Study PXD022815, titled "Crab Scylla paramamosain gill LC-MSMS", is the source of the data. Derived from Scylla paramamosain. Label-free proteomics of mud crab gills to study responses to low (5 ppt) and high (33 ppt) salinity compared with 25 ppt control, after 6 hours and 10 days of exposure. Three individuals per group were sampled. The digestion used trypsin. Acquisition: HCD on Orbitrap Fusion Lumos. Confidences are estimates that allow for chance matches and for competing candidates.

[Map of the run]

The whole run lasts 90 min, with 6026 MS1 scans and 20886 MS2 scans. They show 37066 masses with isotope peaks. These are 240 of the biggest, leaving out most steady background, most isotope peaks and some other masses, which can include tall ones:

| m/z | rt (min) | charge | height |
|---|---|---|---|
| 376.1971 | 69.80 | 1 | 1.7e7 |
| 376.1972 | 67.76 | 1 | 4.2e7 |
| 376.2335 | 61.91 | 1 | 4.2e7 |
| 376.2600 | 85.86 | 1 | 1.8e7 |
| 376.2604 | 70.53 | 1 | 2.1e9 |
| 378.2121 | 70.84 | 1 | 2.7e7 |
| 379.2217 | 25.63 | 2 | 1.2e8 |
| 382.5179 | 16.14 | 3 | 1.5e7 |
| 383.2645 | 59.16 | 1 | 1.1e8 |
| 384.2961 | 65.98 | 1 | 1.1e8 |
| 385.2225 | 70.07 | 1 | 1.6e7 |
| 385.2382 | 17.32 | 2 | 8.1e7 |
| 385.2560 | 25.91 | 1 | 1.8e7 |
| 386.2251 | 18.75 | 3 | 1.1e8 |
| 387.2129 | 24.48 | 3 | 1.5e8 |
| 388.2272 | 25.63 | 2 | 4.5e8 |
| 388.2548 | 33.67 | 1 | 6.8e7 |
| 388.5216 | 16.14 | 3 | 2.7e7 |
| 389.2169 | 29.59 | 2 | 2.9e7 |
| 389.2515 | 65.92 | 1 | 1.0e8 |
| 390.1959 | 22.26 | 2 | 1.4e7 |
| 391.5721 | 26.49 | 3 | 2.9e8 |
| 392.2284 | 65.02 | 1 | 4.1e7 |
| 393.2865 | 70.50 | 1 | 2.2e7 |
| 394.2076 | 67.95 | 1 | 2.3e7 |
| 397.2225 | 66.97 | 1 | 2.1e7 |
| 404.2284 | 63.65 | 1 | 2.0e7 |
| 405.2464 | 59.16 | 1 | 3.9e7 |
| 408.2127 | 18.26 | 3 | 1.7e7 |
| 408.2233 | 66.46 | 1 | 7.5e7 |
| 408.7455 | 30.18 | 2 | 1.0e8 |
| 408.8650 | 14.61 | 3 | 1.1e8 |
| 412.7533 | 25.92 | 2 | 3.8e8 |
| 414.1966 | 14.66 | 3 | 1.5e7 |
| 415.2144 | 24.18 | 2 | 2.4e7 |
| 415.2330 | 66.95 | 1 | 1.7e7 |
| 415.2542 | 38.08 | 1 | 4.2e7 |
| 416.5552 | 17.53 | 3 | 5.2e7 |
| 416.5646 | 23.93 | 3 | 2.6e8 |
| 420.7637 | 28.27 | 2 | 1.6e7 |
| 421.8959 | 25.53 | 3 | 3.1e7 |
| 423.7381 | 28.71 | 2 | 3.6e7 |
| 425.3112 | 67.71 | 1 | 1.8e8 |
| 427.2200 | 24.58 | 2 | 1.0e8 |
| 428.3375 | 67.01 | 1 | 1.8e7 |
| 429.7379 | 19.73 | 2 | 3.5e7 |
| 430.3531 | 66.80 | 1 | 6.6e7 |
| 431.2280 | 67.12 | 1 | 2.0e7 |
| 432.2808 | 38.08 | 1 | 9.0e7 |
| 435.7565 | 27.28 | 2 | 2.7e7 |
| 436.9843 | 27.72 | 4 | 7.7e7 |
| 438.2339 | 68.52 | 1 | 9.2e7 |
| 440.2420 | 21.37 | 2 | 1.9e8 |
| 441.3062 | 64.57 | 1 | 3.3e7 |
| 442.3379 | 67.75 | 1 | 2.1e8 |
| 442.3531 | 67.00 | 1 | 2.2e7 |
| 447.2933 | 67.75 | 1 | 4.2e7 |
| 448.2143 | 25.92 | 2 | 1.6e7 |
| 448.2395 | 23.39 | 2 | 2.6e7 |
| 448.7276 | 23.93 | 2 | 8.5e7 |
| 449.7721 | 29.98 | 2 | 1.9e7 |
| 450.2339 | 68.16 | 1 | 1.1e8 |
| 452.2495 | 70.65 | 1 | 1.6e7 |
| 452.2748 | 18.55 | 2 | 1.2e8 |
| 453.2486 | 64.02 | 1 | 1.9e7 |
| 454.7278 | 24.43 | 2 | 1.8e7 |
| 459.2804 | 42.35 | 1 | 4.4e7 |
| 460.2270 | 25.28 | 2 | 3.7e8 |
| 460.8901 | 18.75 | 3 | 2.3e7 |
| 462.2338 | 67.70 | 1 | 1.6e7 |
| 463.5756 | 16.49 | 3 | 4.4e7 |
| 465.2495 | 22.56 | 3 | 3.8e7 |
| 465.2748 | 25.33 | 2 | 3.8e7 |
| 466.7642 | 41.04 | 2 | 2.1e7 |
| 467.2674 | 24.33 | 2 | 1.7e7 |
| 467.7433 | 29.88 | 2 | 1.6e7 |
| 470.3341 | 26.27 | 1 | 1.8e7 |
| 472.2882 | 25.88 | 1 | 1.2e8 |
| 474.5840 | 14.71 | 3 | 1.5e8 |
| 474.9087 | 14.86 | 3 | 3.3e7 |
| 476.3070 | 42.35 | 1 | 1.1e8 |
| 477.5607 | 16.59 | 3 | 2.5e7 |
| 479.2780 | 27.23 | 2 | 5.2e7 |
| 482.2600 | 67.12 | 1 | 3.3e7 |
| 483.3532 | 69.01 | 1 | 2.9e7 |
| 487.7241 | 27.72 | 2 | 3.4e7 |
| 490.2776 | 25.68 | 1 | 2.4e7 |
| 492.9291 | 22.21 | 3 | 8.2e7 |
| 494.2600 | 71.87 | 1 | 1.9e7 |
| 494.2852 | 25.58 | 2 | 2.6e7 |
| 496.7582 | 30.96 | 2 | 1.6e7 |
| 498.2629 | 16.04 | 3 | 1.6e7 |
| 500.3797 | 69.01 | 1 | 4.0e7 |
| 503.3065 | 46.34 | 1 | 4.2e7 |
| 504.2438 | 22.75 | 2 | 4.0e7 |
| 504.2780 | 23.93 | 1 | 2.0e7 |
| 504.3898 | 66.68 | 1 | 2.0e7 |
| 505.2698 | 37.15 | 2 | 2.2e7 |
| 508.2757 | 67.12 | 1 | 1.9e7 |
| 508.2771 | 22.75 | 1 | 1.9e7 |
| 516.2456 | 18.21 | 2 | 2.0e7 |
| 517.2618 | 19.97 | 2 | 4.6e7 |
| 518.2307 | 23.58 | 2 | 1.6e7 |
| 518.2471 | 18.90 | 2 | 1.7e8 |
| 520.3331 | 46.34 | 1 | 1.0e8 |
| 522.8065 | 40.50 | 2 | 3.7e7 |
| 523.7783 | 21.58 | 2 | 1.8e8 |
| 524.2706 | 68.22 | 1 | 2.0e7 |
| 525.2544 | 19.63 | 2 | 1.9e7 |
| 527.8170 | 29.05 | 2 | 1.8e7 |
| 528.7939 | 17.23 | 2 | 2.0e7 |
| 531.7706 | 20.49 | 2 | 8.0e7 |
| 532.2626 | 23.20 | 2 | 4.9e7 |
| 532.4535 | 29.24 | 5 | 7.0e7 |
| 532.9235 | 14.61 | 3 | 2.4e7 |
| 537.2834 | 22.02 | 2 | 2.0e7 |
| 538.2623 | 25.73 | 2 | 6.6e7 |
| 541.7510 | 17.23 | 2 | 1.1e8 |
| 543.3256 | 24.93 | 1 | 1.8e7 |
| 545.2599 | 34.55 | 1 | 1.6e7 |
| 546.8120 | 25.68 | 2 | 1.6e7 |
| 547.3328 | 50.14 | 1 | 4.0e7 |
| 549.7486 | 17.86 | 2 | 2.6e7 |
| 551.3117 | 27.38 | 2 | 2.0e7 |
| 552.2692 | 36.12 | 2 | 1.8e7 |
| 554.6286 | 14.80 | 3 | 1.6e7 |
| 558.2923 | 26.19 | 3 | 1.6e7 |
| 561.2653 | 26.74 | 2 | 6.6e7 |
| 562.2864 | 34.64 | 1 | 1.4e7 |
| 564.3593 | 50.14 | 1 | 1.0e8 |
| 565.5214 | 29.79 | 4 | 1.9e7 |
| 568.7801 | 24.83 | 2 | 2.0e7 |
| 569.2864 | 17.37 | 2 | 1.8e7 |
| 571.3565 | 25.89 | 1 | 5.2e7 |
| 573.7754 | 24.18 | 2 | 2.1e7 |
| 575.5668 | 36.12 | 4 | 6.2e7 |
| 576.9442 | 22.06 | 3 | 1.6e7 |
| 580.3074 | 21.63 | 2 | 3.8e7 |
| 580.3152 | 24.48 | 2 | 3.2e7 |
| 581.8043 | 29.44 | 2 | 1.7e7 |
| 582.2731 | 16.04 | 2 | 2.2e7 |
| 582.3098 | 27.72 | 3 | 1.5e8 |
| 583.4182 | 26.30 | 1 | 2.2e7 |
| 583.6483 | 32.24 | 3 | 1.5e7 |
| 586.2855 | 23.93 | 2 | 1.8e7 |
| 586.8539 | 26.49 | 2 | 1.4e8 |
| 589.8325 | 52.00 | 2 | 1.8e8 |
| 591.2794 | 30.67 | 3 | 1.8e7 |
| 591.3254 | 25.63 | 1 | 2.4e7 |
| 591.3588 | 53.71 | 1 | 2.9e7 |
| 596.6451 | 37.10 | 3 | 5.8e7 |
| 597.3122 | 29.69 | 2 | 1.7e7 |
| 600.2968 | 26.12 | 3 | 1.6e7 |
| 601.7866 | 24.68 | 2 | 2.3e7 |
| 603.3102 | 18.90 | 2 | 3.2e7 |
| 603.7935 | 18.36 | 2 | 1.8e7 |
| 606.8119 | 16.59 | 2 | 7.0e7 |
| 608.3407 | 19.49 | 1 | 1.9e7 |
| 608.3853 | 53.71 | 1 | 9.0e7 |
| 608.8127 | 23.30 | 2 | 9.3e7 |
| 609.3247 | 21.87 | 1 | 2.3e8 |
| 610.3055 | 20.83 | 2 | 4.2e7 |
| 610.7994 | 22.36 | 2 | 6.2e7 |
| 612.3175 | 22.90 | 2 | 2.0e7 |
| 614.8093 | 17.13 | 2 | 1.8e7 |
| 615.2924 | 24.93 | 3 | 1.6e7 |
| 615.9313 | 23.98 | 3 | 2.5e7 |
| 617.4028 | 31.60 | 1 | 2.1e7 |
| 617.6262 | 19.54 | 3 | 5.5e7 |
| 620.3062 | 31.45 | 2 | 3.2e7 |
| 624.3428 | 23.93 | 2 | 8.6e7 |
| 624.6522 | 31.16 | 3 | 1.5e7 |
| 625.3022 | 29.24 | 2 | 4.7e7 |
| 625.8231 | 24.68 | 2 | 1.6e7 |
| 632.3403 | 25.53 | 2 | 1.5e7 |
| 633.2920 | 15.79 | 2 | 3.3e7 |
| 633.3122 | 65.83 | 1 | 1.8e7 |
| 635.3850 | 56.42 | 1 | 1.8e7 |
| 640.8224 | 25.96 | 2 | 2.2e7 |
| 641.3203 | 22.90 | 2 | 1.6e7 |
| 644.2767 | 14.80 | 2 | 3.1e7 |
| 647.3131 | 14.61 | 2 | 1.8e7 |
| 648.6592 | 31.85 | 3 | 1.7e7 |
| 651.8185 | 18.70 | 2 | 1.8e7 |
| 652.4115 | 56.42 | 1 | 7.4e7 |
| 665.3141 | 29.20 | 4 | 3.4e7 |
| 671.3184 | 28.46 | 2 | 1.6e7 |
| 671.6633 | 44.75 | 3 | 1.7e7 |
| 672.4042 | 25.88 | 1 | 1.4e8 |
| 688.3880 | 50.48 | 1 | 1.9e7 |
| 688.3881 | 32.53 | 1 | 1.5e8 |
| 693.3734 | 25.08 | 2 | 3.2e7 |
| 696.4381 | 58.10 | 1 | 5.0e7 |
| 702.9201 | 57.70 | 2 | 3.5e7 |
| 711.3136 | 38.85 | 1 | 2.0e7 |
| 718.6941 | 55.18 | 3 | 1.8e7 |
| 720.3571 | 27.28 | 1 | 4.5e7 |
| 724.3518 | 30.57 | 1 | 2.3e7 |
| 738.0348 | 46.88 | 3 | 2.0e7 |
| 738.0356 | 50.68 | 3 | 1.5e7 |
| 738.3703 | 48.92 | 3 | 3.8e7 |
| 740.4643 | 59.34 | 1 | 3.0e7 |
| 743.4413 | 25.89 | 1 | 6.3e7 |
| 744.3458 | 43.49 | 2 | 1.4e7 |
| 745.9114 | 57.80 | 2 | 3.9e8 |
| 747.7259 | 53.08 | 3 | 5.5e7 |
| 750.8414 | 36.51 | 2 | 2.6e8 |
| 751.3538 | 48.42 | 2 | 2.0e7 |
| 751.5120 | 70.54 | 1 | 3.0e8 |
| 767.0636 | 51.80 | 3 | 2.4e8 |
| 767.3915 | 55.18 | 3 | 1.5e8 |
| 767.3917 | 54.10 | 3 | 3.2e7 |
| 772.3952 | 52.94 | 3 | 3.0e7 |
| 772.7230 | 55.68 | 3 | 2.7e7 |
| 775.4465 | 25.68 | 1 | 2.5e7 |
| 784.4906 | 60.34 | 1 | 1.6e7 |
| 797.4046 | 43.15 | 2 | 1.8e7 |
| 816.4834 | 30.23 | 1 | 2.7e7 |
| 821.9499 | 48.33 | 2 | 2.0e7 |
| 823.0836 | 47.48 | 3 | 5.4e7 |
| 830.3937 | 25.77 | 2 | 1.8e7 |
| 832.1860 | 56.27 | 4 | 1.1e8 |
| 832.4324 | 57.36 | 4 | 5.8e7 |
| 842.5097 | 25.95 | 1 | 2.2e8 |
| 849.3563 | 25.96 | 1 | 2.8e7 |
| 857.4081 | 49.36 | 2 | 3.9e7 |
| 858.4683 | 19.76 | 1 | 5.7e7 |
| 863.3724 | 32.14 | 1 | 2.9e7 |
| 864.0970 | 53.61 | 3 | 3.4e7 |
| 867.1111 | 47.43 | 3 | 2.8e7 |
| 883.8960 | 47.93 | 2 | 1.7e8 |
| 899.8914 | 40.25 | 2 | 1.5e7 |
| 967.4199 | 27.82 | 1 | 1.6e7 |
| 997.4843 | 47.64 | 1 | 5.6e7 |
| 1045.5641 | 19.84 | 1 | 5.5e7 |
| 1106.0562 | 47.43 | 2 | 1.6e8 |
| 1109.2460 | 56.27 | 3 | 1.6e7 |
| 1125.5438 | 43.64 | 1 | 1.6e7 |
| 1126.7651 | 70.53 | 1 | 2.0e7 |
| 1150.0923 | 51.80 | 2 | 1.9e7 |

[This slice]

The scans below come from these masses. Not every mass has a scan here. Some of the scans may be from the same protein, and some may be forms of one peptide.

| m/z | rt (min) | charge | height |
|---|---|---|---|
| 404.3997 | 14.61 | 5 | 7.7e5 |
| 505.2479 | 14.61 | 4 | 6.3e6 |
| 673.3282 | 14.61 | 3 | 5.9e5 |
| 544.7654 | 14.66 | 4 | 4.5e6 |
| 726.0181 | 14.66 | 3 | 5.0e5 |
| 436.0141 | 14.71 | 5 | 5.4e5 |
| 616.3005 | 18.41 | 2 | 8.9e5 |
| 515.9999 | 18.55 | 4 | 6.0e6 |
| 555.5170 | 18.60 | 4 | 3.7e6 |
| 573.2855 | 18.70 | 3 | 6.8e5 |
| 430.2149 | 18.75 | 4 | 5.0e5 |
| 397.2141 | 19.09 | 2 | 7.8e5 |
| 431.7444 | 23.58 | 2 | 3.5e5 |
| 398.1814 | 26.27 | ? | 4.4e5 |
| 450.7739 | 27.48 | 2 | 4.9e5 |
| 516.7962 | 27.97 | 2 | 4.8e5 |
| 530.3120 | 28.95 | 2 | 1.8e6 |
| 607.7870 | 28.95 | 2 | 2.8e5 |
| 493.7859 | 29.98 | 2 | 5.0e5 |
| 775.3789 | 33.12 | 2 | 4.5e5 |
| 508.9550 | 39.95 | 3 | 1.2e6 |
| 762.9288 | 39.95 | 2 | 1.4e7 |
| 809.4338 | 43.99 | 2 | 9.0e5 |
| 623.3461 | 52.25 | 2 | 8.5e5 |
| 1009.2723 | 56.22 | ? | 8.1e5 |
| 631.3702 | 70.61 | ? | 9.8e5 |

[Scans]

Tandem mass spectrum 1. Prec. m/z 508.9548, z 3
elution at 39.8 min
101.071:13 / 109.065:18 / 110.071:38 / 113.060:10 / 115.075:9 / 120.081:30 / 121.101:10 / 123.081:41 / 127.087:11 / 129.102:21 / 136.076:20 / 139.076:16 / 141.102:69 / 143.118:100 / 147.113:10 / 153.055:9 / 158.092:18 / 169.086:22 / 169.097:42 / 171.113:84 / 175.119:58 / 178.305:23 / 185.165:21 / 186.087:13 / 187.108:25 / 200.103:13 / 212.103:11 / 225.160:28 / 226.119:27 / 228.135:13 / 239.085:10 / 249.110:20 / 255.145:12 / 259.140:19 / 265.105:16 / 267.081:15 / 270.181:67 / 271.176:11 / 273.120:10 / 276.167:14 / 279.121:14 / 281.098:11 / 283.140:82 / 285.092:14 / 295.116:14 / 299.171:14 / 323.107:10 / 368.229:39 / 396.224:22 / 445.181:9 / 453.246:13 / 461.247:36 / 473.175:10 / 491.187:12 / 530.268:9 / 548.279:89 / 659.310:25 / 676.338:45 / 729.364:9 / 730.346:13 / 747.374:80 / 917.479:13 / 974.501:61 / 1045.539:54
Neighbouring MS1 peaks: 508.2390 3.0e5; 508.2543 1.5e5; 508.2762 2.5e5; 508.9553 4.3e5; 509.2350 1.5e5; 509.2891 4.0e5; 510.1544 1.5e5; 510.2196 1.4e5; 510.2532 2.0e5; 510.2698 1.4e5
Candidates, best first: {"GLVIPAGGIAQSGQTR": "99%"}
Ions assigned:
- y1, 175.12
- y2, 276.17
- y4, 461.25
- y5, 548.28
- y6, 676.34
- y7, 747.37
- y9, 917.48
- y10, 974.50
- y11, 1045.54
- b2, 171.11
- b3, 270.18
- y1-17, 158.09
- y2-17, 259.14
- y5-18, 530.27
- y6-17, 659.31
- y7-18, 729.36
- y7-17, 730.35
- a2, 143.12
- int. PA-28, 141.10
- int. PA, 169.10
- int. GQ, 186.09
- int. AQ, 200.10
- int. PAG, 226.12
- int. GGI, 228.14
- int. QSG, 273.12
- int. PAGG, 283.14
- int. AGGI, 299.17
- int. PAGGI, 396.22
- immonium Q, 101.07

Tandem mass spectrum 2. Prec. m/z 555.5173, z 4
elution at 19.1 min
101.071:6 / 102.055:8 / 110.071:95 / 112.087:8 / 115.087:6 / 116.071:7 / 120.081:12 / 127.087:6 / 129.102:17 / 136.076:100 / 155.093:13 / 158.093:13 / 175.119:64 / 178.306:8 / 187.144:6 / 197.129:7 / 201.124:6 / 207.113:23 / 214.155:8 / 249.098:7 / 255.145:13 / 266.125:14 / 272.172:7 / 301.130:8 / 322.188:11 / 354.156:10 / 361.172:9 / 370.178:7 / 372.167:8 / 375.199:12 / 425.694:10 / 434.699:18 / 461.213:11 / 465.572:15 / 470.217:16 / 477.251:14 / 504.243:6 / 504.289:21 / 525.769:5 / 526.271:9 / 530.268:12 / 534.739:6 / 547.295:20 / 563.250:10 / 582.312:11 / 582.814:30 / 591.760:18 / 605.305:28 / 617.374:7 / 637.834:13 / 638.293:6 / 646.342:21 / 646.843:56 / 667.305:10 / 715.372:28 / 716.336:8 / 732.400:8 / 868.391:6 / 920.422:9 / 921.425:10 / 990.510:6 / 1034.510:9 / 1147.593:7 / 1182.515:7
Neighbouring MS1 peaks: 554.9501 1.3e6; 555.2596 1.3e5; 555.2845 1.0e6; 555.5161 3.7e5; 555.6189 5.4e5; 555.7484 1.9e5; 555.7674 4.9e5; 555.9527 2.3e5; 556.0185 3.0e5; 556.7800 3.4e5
Candidates, best first: unidentified

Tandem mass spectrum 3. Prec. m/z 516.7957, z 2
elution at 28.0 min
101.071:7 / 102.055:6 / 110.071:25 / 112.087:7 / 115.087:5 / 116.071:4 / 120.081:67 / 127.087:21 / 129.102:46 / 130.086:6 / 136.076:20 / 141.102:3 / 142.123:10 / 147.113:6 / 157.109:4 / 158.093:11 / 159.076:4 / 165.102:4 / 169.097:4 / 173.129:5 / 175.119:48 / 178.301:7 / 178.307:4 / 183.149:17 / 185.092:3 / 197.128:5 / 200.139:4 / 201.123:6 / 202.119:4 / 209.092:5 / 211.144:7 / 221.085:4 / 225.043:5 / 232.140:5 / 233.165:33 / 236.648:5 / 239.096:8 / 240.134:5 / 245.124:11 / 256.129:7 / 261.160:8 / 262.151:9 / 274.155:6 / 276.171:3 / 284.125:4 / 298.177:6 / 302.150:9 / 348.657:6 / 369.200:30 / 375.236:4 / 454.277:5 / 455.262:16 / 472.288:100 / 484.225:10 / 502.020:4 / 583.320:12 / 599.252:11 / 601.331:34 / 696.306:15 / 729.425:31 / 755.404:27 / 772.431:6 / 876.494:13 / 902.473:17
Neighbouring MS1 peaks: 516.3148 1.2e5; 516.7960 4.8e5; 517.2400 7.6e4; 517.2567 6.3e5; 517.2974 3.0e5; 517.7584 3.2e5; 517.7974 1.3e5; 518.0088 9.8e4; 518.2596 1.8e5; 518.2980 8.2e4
Candidates, best first: {"IFK(+43.01)EPISR": "70%", "(+43.01)-IFKEPISR": "20%"}
Ions assigned, assuming the first:
- y1, 175.12
- y2, 262.15
- y3, 375.24
- y4, 472.29
- y4(2+), 236.65
- y5, 601.33
- y6, 772.43
- b2, 261.16
- y1-18, 157.11
- y1-17, 158.09
- y2-17, 245.12
- y4-18, 454.28
- y4-17, 455.26
- y5-18, 583.32
- y6-17, 755.40
- y7-17, 902.47
- a2, 233.17
- int. IS-28, 173.13
- int. PI-28, 183.15
- int. IS, 201.12
- int. PI, 211.14
- int. PIS, 298.18
- immonium E, 102.06
- immonium R-17, 112.09
- immonium F, 120.08

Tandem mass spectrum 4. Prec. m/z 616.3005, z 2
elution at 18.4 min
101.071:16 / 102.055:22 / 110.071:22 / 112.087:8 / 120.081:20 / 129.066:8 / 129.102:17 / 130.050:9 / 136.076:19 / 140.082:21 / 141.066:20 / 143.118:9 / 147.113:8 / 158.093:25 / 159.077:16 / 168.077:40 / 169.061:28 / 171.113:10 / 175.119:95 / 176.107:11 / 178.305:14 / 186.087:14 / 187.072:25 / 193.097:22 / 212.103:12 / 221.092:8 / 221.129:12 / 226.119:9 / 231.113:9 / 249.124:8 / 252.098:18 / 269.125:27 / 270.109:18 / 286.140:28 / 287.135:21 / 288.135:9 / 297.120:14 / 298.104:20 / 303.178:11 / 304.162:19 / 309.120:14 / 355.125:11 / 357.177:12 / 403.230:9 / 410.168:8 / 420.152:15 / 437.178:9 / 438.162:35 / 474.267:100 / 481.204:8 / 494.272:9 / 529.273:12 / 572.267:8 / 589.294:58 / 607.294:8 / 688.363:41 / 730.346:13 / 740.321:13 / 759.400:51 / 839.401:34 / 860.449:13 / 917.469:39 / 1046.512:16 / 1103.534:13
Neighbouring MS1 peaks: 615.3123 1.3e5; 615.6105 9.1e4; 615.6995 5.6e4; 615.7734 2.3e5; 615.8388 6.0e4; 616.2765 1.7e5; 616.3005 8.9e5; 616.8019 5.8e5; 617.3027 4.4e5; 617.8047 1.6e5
Candidates, best first: {"QGEGTAVDAVER": "99%"}
Ions assigned:
- y1, 175.12
- y2, 304.16
- y3, 403.23
- y4, 474.27
- y5, 589.29
- y6, 688.36
- y7, 759.40
- y8, 860.45
- y9, 917.47
- y10, 1046.51
- y11, 1103.53
- b2, 186.09
- y5-17, 572.27
- b2-18, 168.08
- b2-17, 169.06
- b3-18, 297.12
- b3-17, 298.10
- b4-17, 355.13
- b8-18, 740.32
- a1, 101.07
- a2, 158.09
- a3, 287.14
- prec-18(2+), 607.29
- int. GT-18, 141.07
- int. AV-28, 143.12
- int. GT, 159.08
- int. AV, 171.11
- int. GE, 187.07
- int. AVD, 286.14
- int. AVDA, 357.18
- immonium E, 102.06
- immonium R-17, 112.09

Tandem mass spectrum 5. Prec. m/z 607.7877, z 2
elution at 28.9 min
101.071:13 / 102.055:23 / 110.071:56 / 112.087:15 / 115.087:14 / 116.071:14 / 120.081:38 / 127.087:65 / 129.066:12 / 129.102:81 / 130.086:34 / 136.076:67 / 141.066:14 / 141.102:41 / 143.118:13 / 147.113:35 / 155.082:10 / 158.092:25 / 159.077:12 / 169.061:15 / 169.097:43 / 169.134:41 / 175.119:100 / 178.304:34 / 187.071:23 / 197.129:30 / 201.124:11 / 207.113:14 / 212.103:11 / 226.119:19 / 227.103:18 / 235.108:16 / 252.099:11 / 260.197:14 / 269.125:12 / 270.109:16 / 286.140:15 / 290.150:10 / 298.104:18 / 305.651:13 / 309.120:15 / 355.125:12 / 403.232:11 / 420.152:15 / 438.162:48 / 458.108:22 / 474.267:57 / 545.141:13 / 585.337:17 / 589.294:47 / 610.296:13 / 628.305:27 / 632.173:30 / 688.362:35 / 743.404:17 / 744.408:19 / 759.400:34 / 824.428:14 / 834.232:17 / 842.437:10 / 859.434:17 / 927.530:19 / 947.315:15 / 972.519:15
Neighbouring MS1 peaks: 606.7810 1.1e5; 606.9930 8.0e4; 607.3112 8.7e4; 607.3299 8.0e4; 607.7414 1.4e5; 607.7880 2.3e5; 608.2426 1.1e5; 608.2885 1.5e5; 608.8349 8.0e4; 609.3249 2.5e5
Relative to scan 4, the neutral mass is about 17.03 Da lighter. Shared peaks include that scan's y1, y3, y4, y5, y6 and y7. Moved by the same mass: scan 4's b2 to 169.06.
Candidates, best first: {"(-17.03)-QGEGTAVDAVER": "99%"}
Ions assigned:
- y1, 175.12
- y3, 403.23
- y4, 474.27
- y5, 589.29
- y6, 688.36
- y7, 759.40
- b2, 169.06
- b3, 298.10
- b4, 355.13
- y1-17, 158.09
- y8-18, 842.44
- b5-18, 438.16
- a2, 141.07
- a3, 270.11
- int. AVD, 286.14
- immonium Q, 101.07
- immonium E, 102.06
- immonium R-17, 112.09

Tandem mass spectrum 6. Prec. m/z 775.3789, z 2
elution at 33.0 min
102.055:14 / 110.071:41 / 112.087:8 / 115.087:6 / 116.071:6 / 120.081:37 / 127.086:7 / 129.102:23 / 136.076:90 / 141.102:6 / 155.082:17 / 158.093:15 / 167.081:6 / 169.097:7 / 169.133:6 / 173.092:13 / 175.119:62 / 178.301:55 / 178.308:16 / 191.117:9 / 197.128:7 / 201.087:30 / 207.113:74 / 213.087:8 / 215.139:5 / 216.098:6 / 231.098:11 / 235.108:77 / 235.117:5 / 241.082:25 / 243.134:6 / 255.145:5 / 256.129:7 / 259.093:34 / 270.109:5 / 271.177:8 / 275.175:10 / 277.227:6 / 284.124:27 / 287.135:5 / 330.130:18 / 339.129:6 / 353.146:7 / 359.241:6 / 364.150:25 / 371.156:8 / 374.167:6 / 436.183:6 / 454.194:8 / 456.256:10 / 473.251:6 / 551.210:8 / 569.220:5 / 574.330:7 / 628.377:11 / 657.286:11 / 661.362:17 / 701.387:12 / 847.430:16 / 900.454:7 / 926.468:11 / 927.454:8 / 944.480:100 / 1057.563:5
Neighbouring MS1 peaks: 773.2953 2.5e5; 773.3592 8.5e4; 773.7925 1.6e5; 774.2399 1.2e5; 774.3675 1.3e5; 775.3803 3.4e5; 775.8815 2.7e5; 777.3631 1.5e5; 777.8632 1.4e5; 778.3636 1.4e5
Candidates, best first: {"YAEEIPGESTNALR": "99%"}
Ions assigned:
- y1, 175.12
- y3, 359.24
- y5, 574.33
- y6, 661.36
- y8, 847.43
- y9, 944.48
- y10, 1057.56
- b2, 235.11
- b3, 364.15
- y1-17, 158.09
- y2-17, 271.18
- y4-17, 456.26
- y9-18, 926.47
- y9-17, 927.45
- a2, 207.11
- int. PG-28, 127.09
- int. PG, 155.08
- int. AE-28, 173.09
- int. AE, 201.09
- int. EI-28, 215.14
- int. TN, 216.10
- int. EE-28, 231.10
- int. EE-18, 241.08
- int. EI, 243.13
- int. EE, 259.09
- int. PGE, 284.12
- int. TNA, 287.14
- int. AEE, 330.13
- int. PGES, 371.16
- int. STNA, 374.17
- immonium E, 102.06
- immonium R-17, 112.09
- immonium Y, 136.08

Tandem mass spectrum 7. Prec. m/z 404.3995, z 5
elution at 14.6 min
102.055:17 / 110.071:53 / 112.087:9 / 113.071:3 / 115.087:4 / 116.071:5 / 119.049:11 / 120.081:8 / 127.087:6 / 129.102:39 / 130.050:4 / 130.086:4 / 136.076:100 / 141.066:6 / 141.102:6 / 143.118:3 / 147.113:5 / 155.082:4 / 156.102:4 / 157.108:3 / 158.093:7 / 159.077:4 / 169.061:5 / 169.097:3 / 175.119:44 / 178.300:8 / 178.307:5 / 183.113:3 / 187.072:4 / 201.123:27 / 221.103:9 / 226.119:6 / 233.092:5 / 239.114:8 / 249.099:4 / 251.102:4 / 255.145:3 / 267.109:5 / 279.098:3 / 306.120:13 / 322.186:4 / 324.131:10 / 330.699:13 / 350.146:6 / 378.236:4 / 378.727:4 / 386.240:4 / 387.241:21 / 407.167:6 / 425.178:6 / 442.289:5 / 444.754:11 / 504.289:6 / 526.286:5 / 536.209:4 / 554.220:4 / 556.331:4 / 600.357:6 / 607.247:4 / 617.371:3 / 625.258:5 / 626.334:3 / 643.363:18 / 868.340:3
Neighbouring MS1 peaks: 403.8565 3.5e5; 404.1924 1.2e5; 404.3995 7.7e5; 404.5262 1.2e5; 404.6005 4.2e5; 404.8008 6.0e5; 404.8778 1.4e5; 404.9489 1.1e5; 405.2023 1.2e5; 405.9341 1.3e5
Candidates, best first: {"GEHTEAEGGVYDISNKRR": "99%"}
Ions assigned:
- y1, 175.12
- y5(2+), 330.70
- y6(2+), 387.24
- y7(2+), 444.75
- y8(2+), 526.29
- b2, 187.07
- b3, 324.13
- b4, 425.18
- b5, 554.22
- b6, 625.26
- b9, 868.34
- y1-18, 157.11
- y1-17, 158.09
- y3-17, 442.29
- y4-17, 556.33
- y5-17, 643.36
- y5-17(2+), 322.19
- y6-18(2+), 378.24
- y6-17(2+), 378.73
- b2-18, 169.06
- b3-18, 306.12
- b4-18, 407.17
- b5-18, 536.21
- b6-18, 607.25
- a2, 159.08
- int. IS-18, 183.11
- int. IS, 201.12
- int. HT-18, 221.10
- int. HT, 239.11
- int. EH-18, 249.10
- int. YD-28, 251.10
- int. EH, 267.11
- int. YD, 279.10
- immonium E, 102.06
- immonium H, 110.07
- immonium R-17, 112.09
- immonium Y, 136.08

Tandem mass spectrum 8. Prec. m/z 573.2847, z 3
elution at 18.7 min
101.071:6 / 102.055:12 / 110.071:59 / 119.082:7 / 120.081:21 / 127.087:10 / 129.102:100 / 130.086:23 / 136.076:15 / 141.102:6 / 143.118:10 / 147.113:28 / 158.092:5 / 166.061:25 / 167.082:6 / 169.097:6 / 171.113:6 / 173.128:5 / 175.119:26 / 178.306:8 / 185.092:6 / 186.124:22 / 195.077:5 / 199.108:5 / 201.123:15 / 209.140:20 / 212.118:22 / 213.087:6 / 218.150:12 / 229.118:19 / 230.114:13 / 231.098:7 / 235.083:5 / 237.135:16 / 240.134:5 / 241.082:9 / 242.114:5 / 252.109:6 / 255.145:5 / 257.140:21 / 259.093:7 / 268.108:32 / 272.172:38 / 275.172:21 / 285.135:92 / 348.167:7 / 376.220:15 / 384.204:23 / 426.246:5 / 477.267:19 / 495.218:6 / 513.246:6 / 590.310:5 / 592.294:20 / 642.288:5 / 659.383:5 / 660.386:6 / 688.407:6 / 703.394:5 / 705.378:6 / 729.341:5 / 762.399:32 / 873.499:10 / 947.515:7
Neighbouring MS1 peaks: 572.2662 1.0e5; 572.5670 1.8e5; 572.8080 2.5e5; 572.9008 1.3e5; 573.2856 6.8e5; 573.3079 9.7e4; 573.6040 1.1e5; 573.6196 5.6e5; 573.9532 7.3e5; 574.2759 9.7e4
Candidates, best first: {"FHVEEEGKGIDTTGAK": "99%"}
Ions assigned:
- y1, 147.11
- y2, 218.15
- y3, 275.17
- y4, 376.22
- y5, 477.27
- y6, 592.29
- y7, 705.38
- y8, 762.40
- y10, 947.52
- b2, 285.14
- b3, 384.20
- b4, 513.25
- b5, 642.29
- y1-18, 129.10
- y1-17, 130.09
- y2-17, 201.12
- a2, 257.14
- int. GI-28, 143.12
- int. GI, 171.11
- int. GK, 186.12
- int. HV-28, 209.14
- int. VE, 229.12
- int. TGA, 230.11
- int. EE-28, 231.10
- int. HV, 237.14
- int. EE-18, 241.08
- int. EE, 259.09
- int. HVEE, 495.22
- immonium E, 102.06
- immonium H, 110.07
- immonium F, 120.08

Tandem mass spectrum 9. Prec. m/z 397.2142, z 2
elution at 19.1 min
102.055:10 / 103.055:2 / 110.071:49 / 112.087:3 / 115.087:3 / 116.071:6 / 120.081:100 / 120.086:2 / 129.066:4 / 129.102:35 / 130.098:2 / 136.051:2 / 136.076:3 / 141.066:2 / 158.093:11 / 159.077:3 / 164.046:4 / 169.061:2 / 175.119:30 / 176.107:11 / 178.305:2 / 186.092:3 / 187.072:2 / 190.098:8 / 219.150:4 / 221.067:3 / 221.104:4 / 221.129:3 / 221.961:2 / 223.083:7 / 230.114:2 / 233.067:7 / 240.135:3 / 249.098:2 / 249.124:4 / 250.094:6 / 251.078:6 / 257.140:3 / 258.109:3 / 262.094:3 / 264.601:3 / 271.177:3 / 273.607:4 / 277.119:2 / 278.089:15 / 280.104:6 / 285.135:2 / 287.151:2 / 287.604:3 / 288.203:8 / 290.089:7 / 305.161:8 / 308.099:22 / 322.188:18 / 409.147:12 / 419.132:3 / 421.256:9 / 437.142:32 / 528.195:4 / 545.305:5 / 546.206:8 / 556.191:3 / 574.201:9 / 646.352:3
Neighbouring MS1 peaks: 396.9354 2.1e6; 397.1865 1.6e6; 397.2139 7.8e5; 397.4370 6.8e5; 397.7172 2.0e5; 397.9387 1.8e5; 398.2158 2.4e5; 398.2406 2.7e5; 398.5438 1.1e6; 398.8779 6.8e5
Candidates, best first: {"FTGAEIR": "35%", "another sequence or form": "65%"}
Ions assigned:
- y1, 175.12
- y2, 288.20
- y5, 545.31
- y6, 646.35
- b2, 249.12
- y1-17, 158.09
- y2-17, 271.18
- a2, 221.13
- int. TGA, 230.11
- int. GAE, 258.11
- immonium E, 102.06
- immonium R-17, 112.09
- immonium F, 120.08

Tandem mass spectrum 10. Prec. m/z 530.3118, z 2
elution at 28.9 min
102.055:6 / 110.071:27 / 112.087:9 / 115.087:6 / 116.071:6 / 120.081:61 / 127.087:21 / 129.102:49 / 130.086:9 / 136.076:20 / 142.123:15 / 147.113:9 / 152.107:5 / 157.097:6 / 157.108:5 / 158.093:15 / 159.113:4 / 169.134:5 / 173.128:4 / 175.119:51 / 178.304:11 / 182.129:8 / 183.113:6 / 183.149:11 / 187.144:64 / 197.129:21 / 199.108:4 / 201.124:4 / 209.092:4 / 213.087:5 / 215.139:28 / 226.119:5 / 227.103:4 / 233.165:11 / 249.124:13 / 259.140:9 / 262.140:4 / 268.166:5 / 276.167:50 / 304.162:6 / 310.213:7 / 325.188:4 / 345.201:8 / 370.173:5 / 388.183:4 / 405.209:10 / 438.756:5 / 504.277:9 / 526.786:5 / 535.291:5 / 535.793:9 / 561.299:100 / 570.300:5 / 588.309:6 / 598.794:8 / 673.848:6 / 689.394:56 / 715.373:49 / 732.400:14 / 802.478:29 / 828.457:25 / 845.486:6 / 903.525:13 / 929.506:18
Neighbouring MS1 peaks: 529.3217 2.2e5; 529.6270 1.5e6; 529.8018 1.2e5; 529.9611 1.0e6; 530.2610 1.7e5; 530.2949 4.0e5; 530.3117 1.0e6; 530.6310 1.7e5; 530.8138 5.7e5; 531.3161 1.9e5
Candidates, best first: {"ITIK(+43.01)GVETR": "85%", "another sequence or form": "15%"}
Ions assigned:
- y1, 175.12
- y2, 276.17
- y3, 405.21
- y4, 504.28
- y5, 561.30
- y6, 732.40
- y7, 845.49
- b2, 215.14
- y1-18, 157.11
- y1-17, 158.09
- y2-17, 259.14
- y3-17, 388.18
- y6-17, 715.37
- y7-17, 828.46
- y8-17, 929.51
- b2-18, 197.13
- b3-18, 310.21
- a2, 187.14
- int. GV-28, 129.10
- int. GV, 157.10
- immonium E, 102.06
- immonium R-17, 112.09

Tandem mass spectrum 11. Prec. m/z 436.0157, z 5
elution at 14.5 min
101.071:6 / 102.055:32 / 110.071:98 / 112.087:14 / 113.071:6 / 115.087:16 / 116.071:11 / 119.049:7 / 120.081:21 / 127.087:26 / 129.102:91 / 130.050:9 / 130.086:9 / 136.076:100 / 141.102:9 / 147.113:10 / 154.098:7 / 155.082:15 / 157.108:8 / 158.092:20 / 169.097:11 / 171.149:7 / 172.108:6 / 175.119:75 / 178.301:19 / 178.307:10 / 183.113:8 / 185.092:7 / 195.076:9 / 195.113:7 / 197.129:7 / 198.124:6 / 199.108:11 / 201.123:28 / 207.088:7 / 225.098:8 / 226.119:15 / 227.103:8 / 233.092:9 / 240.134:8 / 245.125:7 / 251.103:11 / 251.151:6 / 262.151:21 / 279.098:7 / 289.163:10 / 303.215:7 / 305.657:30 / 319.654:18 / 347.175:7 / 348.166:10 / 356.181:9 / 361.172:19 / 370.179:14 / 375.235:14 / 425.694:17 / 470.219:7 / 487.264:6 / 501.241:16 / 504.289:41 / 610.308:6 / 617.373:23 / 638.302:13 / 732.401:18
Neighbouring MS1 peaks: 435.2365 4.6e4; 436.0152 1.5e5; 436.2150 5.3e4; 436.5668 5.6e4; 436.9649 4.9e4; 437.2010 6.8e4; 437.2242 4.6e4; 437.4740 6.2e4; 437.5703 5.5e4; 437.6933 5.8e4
Candidates, best first: {"GTRGEHTEAEGGVYDISNKR": "99%"}
Ions assigned:
- y1, 175.12
- y2, 303.22
- y4, 504.29
- y5, 617.37
- y6, 732.40
- b3(2+), 158.09
- b5, 501.24
- b6, 638.30
- b6(2+), 319.65
- b7(2+), 370.18
- b9(2+), 470.22
- y1-18, 157.11
- y4-17, 487.26
- y11-18(2+), 610.31
- b7-18(2+), 361.17
- b8-18(2+), 425.69
- int. IS-18, 183.11
- int. IS, 201.12
- int. YD-28, 251.10
- int. YD, 279.10
- immonium E, 102.06
- immonium H, 110.07
- immonium R-17, 112.09
- immonium Y, 136.08

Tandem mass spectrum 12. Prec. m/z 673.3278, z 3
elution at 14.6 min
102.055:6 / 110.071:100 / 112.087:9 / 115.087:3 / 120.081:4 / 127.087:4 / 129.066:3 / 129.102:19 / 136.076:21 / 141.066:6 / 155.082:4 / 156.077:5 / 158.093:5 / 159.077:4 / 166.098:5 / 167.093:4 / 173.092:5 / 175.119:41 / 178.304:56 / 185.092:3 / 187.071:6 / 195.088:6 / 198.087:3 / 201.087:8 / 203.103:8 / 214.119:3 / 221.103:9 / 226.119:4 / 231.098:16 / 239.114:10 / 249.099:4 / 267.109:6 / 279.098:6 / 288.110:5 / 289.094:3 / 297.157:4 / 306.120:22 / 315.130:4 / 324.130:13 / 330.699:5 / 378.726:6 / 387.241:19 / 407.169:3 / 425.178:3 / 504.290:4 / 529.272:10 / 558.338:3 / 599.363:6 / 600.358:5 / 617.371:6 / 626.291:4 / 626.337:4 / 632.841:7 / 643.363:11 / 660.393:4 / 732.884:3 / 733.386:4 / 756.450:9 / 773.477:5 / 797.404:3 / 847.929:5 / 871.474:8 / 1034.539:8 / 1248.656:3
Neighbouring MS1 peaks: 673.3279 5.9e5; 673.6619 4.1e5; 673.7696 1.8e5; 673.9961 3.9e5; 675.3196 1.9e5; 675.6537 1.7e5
The same neutral mass as scan 7, at another charge and at about the same time. The peaks in common include scan 7's b2, b3, b4, y1, y5(2+) and y6(2+).
Candidates, best first: {"GEHTEAEGGVYDISNKRR": "90%"}
Ions assigned:
- y1, 175.12
- y5, 660.39
- y5(2+), 330.70
- y6, 773.48
- y6(2+), 387.24
- y11(2+), 632.84
- y13(2+), 732.88
- y14(2+), 797.40
- y15(2+), 847.93
- b2, 187.07
- b3, 324.13
- b4, 425.18
- y1-17, 158.09
- y5-17, 643.36
- y6-17, 756.45
- y6-17(2+), 378.73
- y7-17, 871.47
- y8-17, 1034.54
- b3-18, 306.12
- b4-18, 407.17
- a2, 159.08
- int. EA-28, 173.09
- int. EA, 201.09
- int. TE-28, 203.10
- int. GGV, 214.12
- int. HT-18, 221.10
- int. TE, 231.10
- int. HT, 239.11
- int. EH-18, 249.10
- int. EH, 267.11
- int. YD, 279.10
- int. AEGG, 315.13
- immonium E, 102.06
- immonium H, 110.07
- immonium R-17, 112.09
- immonium Y, 136.08
- y13(2+) 13C, 733.39

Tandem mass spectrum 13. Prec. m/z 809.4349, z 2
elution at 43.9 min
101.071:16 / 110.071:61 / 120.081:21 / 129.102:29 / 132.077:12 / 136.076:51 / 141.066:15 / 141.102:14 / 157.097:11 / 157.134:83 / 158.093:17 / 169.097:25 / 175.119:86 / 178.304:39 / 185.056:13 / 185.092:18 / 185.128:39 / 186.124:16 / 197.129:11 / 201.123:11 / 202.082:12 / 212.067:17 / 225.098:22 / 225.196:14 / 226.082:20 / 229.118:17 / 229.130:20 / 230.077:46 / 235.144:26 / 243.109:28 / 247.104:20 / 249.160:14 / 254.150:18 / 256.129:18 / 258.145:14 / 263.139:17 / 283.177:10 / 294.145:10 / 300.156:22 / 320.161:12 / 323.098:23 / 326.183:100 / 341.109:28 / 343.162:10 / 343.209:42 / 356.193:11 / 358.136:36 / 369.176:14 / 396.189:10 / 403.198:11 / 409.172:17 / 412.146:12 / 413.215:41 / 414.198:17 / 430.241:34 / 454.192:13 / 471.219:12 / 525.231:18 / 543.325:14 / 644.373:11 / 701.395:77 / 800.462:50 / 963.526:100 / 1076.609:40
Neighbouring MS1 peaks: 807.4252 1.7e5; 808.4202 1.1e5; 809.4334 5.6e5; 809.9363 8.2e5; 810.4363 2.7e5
Candidates, best first: {"ALDNQIYVGTISPAR": "99%"}
Ions assigned:
- y1, 175.12
- y3, 343.21
- y4, 430.24
- y5, 543.33
- y6, 644.37
- y7, 701.40
- y8, 800.46
- y9, 963.53
- y10, 1076.61
- b2, 185.13
- b3, 300.16
- b4, 414.20
- y1-17, 158.09
- y2-17, 229.13
- y3-17, 326.18
- y4-17, 413.22
- b4-18, 396.19
- b5-17, 525.23
- a2, 157.13
- int. VG-28, 129.10
- int. PA-28, 141.10
- int. VG, 157.10
- int. PA, 169.10
- int. SP, 185.09
- int. IS, 201.12
- int. DN-28, 202.08
- int. LD, 229.12
- int. DN, 230.08
- int. YV-28, 235.14
- int. NQ, 243.11
- int. SPA, 256.13
- int. VGT, 258.15
- int. YV, 263.14
- int. YVG, 320.16
- int. LDN, 343.16
- int. NQI, 356.19
- int. DNQ, 358.14
- int. LDNQ, 471.22
- immonium Q, 101.07
- immonium Y, 136.08

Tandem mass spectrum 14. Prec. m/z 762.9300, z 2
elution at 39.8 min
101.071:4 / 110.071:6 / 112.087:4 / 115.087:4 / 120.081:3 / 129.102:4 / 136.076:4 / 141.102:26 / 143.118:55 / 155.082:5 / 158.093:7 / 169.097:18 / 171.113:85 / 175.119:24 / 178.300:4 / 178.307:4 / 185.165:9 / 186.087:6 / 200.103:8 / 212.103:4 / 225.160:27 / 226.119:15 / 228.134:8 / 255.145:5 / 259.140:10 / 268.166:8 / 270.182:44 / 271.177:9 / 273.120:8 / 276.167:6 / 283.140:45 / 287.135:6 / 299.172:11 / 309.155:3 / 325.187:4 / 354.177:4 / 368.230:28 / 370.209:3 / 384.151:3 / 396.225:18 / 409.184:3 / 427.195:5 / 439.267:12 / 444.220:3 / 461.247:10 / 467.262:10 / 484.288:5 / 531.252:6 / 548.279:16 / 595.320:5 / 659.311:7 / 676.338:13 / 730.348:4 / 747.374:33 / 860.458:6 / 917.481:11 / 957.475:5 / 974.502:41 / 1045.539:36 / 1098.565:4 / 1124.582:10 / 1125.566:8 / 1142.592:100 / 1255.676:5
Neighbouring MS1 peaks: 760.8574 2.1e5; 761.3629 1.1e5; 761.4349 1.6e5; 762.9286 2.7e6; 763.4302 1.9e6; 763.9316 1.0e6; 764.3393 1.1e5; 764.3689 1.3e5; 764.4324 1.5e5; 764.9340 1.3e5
The same neutral mass as scan 1, in a different charge state and at about the same time. Recurring here: that scan's y2, y4, y5, y6, y7, y9, y10 and y11.
Candidates, best first: {"GLVIPAGGIAQSGQTR": "99%"}
Ions assigned:
- y1, 175.12
- y2, 276.17
- y4, 461.25
- y5, 548.28
- y6, 676.34
- y7, 747.37
- y8, 860.46
- y9, 917.48
- y10, 974.50
- y11, 1045.54
- y12, 1142.59
- y13, 1255.68
- b2, 171.11
- b3, 270.18
- y1-17, 158.09
- y2-17, 259.14
- y4-17, 444.22
- y5-17, 531.25
- y6-17, 659.31
- y7-17, 730.35
- y10-17, 957.48
- y12-18, 1124.58
- y12-17, 1125.57
- a2, 143.12
- int. PA-28, 141.10
- int. PA, 169.10
- int. GQ, 186.09
- int. AQ, 200.10
- int. PAG, 226.12
- int. GGI, 228.13
- int. QSG, 273.12
- int. PAGG, 283.14
- int. AQS, 287.14
- int. AGGI, 299.17
- int. GIAQ, 370.21
- int. PAGGI, 396.23
- int. PAGGIA, 467.26
- immonium Q, 101.07
- immonium R-17, 112.09

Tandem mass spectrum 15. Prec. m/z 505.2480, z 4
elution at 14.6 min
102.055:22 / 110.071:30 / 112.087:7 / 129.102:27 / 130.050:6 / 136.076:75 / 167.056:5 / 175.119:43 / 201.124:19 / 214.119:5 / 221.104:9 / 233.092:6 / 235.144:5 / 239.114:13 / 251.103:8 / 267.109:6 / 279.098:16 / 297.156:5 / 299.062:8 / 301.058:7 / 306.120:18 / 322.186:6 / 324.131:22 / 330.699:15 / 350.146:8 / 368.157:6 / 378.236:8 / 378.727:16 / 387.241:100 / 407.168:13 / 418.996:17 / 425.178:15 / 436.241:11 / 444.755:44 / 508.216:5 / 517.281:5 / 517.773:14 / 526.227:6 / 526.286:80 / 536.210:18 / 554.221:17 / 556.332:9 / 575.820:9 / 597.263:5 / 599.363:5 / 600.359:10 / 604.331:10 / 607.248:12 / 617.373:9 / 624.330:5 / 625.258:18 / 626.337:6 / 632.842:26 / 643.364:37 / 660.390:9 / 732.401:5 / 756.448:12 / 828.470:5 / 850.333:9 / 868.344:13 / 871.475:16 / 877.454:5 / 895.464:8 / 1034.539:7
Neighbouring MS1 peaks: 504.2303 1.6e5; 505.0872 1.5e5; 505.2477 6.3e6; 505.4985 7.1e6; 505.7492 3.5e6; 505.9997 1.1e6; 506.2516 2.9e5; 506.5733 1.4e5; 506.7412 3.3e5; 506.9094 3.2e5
Same neutral mass as scan 12, at another charge and at about the same time. The peaks in common include scan 12's b3, b4, y1, y5, y5(2+), y6(2+) and y11(2+).
Candidates, best first: {"GEHTEAEGGVYDISNKRR": "99%"}
Ions assigned:
- y1, 175.12
- y5, 660.39
- y5(2+), 330.70
- y6(2+), 387.24
- y7(2+), 444.76
- y8(2+), 526.29
- y9(2+), 575.82
- y10(2+), 604.33
- y11(2+), 632.84
- b3, 324.13
- b4, 425.18
- b5, 554.22
- b6, 625.26
- b9, 868.34
- y4-17, 556.33
- y5-17, 643.36
- y5-17(2+), 322.19
- y6-17, 756.45
- y6-18(2+), 378.24
- y6-17(2+), 378.73
- y7-17, 871.48
- y7-17(2+), 436.24
- y8-17, 1034.54
- y8-18(2+), 517.28
- y8-17(2+), 517.77
- y11-17(2+), 624.33
- b3-18, 306.12
- b4-18, 407.17
- b5-18, 536.21
- b6-18, 607.25
- b9-18, 850.33
- a5, 526.23
- a6, 597.26
- int. IS, 201.12
- int. GGV, 214.12
- int. HT-18, 221.10
- int. HT, 239.11
- int. YD-28, 251.10
- int. EH, 267.11
- int. YD, 279.10
- int. EHT-18, 350.15
- int. EHT, 368.16
- immonium E, 102.06
- immonium H, 110.07
- immonium R-17, 112.09
- immonium Y, 136.08

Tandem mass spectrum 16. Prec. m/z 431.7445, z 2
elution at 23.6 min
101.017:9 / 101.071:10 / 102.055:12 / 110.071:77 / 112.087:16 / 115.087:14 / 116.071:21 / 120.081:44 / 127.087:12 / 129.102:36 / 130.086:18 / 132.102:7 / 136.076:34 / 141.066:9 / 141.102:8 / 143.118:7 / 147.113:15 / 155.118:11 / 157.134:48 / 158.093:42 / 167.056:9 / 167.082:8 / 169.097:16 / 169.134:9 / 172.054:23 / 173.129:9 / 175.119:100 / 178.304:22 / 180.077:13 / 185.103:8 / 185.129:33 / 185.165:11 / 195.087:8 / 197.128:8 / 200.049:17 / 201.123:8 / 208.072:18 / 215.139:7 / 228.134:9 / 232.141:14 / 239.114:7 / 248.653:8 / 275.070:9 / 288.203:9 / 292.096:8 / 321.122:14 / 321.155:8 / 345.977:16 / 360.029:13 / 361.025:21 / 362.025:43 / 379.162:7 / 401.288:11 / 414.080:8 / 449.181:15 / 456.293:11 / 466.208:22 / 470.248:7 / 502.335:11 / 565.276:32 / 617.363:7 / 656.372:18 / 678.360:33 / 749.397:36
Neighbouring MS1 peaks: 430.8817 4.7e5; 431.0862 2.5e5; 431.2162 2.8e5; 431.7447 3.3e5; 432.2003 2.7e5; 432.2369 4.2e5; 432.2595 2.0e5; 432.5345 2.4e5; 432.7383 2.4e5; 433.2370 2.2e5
Candidates, best first: {"IALVQM(+31.99)R": "90%"}
Ions assigned:
- y1, 175.12
- y3, 466.21
- y4, 565.28
- y5, 678.36
- y6, 749.40
- b2, 185.13
- y1-17, 158.09
- y2-17, 321.12
- y3-17, 449.18
- a2, 157.13
- immonium Q, 101.07
- immonium R-17, 112.09

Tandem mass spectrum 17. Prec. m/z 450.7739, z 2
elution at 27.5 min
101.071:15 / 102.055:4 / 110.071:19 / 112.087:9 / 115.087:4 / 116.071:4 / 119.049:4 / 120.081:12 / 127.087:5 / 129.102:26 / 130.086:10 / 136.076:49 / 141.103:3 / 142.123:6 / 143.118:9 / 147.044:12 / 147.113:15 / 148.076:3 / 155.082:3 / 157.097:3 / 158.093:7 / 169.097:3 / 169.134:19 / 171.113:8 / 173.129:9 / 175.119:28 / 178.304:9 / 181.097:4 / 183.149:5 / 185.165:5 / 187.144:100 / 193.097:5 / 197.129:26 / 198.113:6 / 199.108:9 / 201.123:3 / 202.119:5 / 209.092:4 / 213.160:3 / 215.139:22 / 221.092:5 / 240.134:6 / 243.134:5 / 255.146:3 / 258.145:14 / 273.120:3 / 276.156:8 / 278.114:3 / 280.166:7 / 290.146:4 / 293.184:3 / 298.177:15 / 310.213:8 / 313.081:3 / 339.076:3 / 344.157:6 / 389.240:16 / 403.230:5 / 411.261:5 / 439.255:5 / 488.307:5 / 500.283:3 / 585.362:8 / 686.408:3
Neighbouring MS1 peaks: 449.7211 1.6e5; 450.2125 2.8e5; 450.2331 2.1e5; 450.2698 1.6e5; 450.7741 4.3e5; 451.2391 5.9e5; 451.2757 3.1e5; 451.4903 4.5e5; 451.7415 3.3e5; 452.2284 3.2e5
Candidates, best first: {"TLTPVLEK": "99%"}
Ions assigned:
- y1, 147.11
- y2, 276.16
- y3, 389.24
- y4, 488.31
- y5, 585.36
- y5(2+), 293.18
- y6, 686.41
- b2, 215.14
- y1-18, 129.10
- y1-17, 130.09
- y2-18, 258.15
- b2-18, 197.13
- b3-18, 298.18
- a2, 187.14
- int. PVL, 310.21
- int. LTPV, 411.26
- int. PVLE, 439.26
- immonium E, 102.06

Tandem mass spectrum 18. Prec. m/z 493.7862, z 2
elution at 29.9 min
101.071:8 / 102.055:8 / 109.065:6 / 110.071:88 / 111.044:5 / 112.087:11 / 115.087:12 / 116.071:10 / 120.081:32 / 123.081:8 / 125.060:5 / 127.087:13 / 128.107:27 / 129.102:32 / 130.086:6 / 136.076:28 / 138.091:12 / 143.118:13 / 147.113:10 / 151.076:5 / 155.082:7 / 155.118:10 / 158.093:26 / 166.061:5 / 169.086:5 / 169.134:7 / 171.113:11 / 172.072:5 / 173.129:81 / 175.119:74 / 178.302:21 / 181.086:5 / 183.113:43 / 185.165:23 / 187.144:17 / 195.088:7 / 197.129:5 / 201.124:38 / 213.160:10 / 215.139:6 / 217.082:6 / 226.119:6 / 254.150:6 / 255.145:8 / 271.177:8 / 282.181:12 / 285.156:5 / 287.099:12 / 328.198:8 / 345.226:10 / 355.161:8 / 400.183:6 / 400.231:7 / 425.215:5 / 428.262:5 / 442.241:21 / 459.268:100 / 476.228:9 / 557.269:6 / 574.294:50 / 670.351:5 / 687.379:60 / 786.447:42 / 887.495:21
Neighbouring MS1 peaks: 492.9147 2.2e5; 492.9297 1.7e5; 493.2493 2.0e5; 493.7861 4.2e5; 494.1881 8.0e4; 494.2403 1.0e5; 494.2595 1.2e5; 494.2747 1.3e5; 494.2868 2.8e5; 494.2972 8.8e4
Candidates, best first: {"VTVLDNGLR": "99%"}
Ions assigned:
- y1, 175.12
- y3, 345.23
- y4, 459.27
- y5, 574.29
- y6, 687.38
- y7, 786.45
- y8, 887.50
- b2, 201.12
- y1-17, 158.09
- y2-17, 271.18
- y3-17, 328.20
- y4-17, 442.24
- y5-17, 557.27
- y6-17, 670.35
- b2-18, 183.11
- b3-18, 282.18
- a2, 173.13
- int. GL-28, 143.12
- int. GL, 171.11
- int. NG, 172.07
- int. VL-28, 185.17
- int. VL, 213.16
- int. NGL, 285.16
- int. DNG, 287.10
- int. LDNG, 400.18
- immonium R-17, 112.09

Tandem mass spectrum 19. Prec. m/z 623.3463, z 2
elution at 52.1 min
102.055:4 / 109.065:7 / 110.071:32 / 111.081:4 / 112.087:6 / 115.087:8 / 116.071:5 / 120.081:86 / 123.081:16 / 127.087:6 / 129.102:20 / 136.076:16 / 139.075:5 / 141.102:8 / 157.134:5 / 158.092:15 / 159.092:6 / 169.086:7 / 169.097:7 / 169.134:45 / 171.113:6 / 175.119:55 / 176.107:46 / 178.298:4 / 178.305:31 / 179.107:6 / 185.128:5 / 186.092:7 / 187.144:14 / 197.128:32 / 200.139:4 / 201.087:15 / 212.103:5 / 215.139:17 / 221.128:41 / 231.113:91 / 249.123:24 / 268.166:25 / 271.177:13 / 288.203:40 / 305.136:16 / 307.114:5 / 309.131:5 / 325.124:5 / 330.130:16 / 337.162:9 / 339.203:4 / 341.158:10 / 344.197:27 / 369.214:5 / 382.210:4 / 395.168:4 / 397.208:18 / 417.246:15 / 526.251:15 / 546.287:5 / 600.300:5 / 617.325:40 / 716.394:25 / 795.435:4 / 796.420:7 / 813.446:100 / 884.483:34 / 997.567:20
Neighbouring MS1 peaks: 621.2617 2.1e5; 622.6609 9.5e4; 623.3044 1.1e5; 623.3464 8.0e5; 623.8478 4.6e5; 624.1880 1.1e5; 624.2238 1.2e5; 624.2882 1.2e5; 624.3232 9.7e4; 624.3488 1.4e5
Candidates, best first: {"FTLAPVAEELR": "99%"}
Ions assigned:
- y1, 175.12
- y2, 288.20
- y3, 417.25
- y4, 546.29
- y5, 617.33
- y6, 716.39
- y7, 813.45
- y8, 884.48
- y9, 997.57
- b2, 249.12
- y1-17, 158.09
- y2-17, 271.18
- y5-17, 600.30
- y7-18, 795.44
- y7-17, 796.42
- b2-18, 231.11
- b3-18, 344.20
- a2, 221.13
- int. AP-28, 141.10
- int. LA-28, 157.13
- int. AP, 169.10
- int. PV-28, 169.13
- int. VA, 171.11
- int. LA, 185.13
- int. TL-28, 187.14
- int. PV, 197.13
- int. AE, 201.09
- int. TL, 215.14
- int. APV, 268.17
- int. AEE, 330.13
- int. APVA, 339.20
- int. PVAE, 397.21
- int. PVAEE, 526.25
- immonium E, 102.06
- immonium R-17, 112.09
- immonium F, 120.08

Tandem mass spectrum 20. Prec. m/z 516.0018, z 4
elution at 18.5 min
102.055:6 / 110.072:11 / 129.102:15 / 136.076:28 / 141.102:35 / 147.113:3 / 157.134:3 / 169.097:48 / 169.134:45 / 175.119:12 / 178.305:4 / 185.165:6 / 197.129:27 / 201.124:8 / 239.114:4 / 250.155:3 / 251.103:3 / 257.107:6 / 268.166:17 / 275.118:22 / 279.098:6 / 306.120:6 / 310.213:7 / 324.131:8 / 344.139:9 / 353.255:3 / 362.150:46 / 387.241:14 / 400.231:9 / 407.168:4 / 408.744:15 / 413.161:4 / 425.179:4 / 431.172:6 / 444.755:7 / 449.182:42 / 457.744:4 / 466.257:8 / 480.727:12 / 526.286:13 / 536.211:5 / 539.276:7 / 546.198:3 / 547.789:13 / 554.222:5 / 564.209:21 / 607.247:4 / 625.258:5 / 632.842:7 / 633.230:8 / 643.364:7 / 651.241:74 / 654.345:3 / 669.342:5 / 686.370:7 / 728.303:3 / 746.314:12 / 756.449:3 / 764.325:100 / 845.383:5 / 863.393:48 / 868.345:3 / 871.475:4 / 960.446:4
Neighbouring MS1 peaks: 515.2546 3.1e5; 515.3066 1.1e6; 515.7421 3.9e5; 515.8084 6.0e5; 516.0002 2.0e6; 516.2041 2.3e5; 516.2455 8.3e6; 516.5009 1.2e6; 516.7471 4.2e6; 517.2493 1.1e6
Candidates, best first: {"GEHTEAEGGVYDISNK(+43.01)RR": "35%", "another sequence or form": "65%"}
Ions assigned:
- y1, 175.12
- y6(2+), 408.74
- y7(2+), 466.26
- y8(2+), 547.79
- y11(2+), 654.35
- b3, 324.13
- b4, 425.18
- b5, 554.22
- b6, 625.26
- b9, 868.35
- y5-17, 686.37
- y6-17(2+), 400.23
- y7-17(2+), 457.74
- y8-17(2+), 539.28
- b3-18, 306.12
- b4-18, 407.17
- b5-18, 536.21
- b6-18, 607.25
- immonium E, 102.06
- immonium H, 110.07
- immonium Y, 136.08

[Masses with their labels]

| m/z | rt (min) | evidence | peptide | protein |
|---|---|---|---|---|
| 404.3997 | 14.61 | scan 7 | GEHTEAEGGVYDISNKRR | Arginine kinase Scy p 2.0101 (H6VGI3) |
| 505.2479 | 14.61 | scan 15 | GEHTEAEGGVYDISNKRR | Arginine kinase Scy p 2.0101 (H6VGI3) |
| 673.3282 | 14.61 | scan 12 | GEHTEAEGGVYDISNKRR | Arginine kinase Scy p 2.0101 (H6VGI3) |
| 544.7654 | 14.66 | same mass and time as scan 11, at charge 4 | GTRGEHTEAEGGVYDISNKR | Arginine kinase Scy p 2.0101 (H6VGI3) |
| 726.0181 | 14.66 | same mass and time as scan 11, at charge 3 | GTRGEHTEAEGGVYDISNKR | Arginine kinase Scy p 2.0101 (H6VGI3) |
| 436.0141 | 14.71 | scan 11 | GTRGEHTEAEGGVYDISNKR | Arginine kinase Scy p 2.0101 (H6VGI3) |
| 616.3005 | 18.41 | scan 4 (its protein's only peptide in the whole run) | QGEGTAVDAVER | N(4)-(beta-N-acetylglucosaminyl)-L-asparaginase (A0AAW0TFI1) (rests on one peptide) |
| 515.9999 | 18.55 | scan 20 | GEHTEAEGGVYDISNK(+43.01)RR (only a guess) | Arginine kinase Scy p 2.0101 (H6VGI3), if the peptide is right |
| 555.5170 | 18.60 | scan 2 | unlabelled | - |
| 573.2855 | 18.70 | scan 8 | FHVEEEGKGIDTTGAK | Phosphoglycerate kinase (A0AAW0T060) |
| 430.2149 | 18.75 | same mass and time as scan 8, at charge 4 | FHVEEEGKGIDTTGAK | Phosphoglycerate kinase (A0AAW0T060) |
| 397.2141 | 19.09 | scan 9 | FTGAEIR (only a guess) | Mitochondrial-processing peptidase subunit beta (A0AAW0UGF3), if the peptide is right |
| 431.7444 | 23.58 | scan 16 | IALVQM(+31.99)R | omega-amidase (A0AAW0V465) |
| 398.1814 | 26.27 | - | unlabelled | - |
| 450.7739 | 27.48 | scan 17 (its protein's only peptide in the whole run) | TLTPVLEK | glutathione transferase (A0AAW0TIX1) (rests on one peptide) |
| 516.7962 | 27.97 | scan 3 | IFK(+43.01)EPISR (site uncertain) | Phosphoglycerate kinase (A0AAW0T060) |
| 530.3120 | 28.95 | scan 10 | ITIK(+43.01)GVETR | Uncharacterized protein (A0AAW0U1C5) |
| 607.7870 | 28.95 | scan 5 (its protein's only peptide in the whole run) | (-17.03)-QGEGTAVDAVER | N(4)-(beta-N-acetylglucosaminyl)-L-asparaginase (A0AAW0TFI1) (rests on one peptide) |
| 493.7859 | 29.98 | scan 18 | VTVLDNGLR | Mitochondrial-processing peptidase subunit beta (A0AAW0UGF3) |
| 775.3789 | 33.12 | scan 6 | YAEEIPGESTNALR | omega-amidase (A0AAW0V465) |
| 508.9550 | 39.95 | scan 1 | GLVIPAGGIAQSGQTR | Uncharacterized protein (A0AAW0U1C5) |
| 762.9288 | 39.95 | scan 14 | GLVIPAGGIAQSGQTR | Uncharacterized protein (A0AAW0U1C5) |
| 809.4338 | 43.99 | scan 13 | ALDNQIYVGTISPAR | omega-amidase (A0AAW0V465) |
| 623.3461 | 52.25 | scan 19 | FTLAPVAEELR | Phosphoglycerate kinase (A0AAW0T060) |
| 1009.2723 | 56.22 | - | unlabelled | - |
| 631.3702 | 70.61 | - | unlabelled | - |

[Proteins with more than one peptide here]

- Scans 1, 10 and 14: 2 peptides of Uncharacterized protein (O3P69_006805, A0AAW0U1C5). These scans cover residues 145-153 and 198-213 of its 298 residues.
- Scans 3, 8 and 19: 3 peptides of Phosphoglycerate kinase (O3P69_008036, A0AAW0T060). These scans cover residues 74-84, 122-137 and 321-328 of its 415 residues.
- Scans 6, 13 and 16: 3 peptides of omega-amidase (O3P69_007083, A0AAW0V465). These scans cover residues 8-14, 59-72 and 198-212 of its 280 residues.
- Scans 7, 11, 12 and 15: 2 peptides of Arginine kinase Scy p 2.0101 (H6VGI3). These scans cover residues 310-330 of its 357 residues. Scan 20 may belong here too.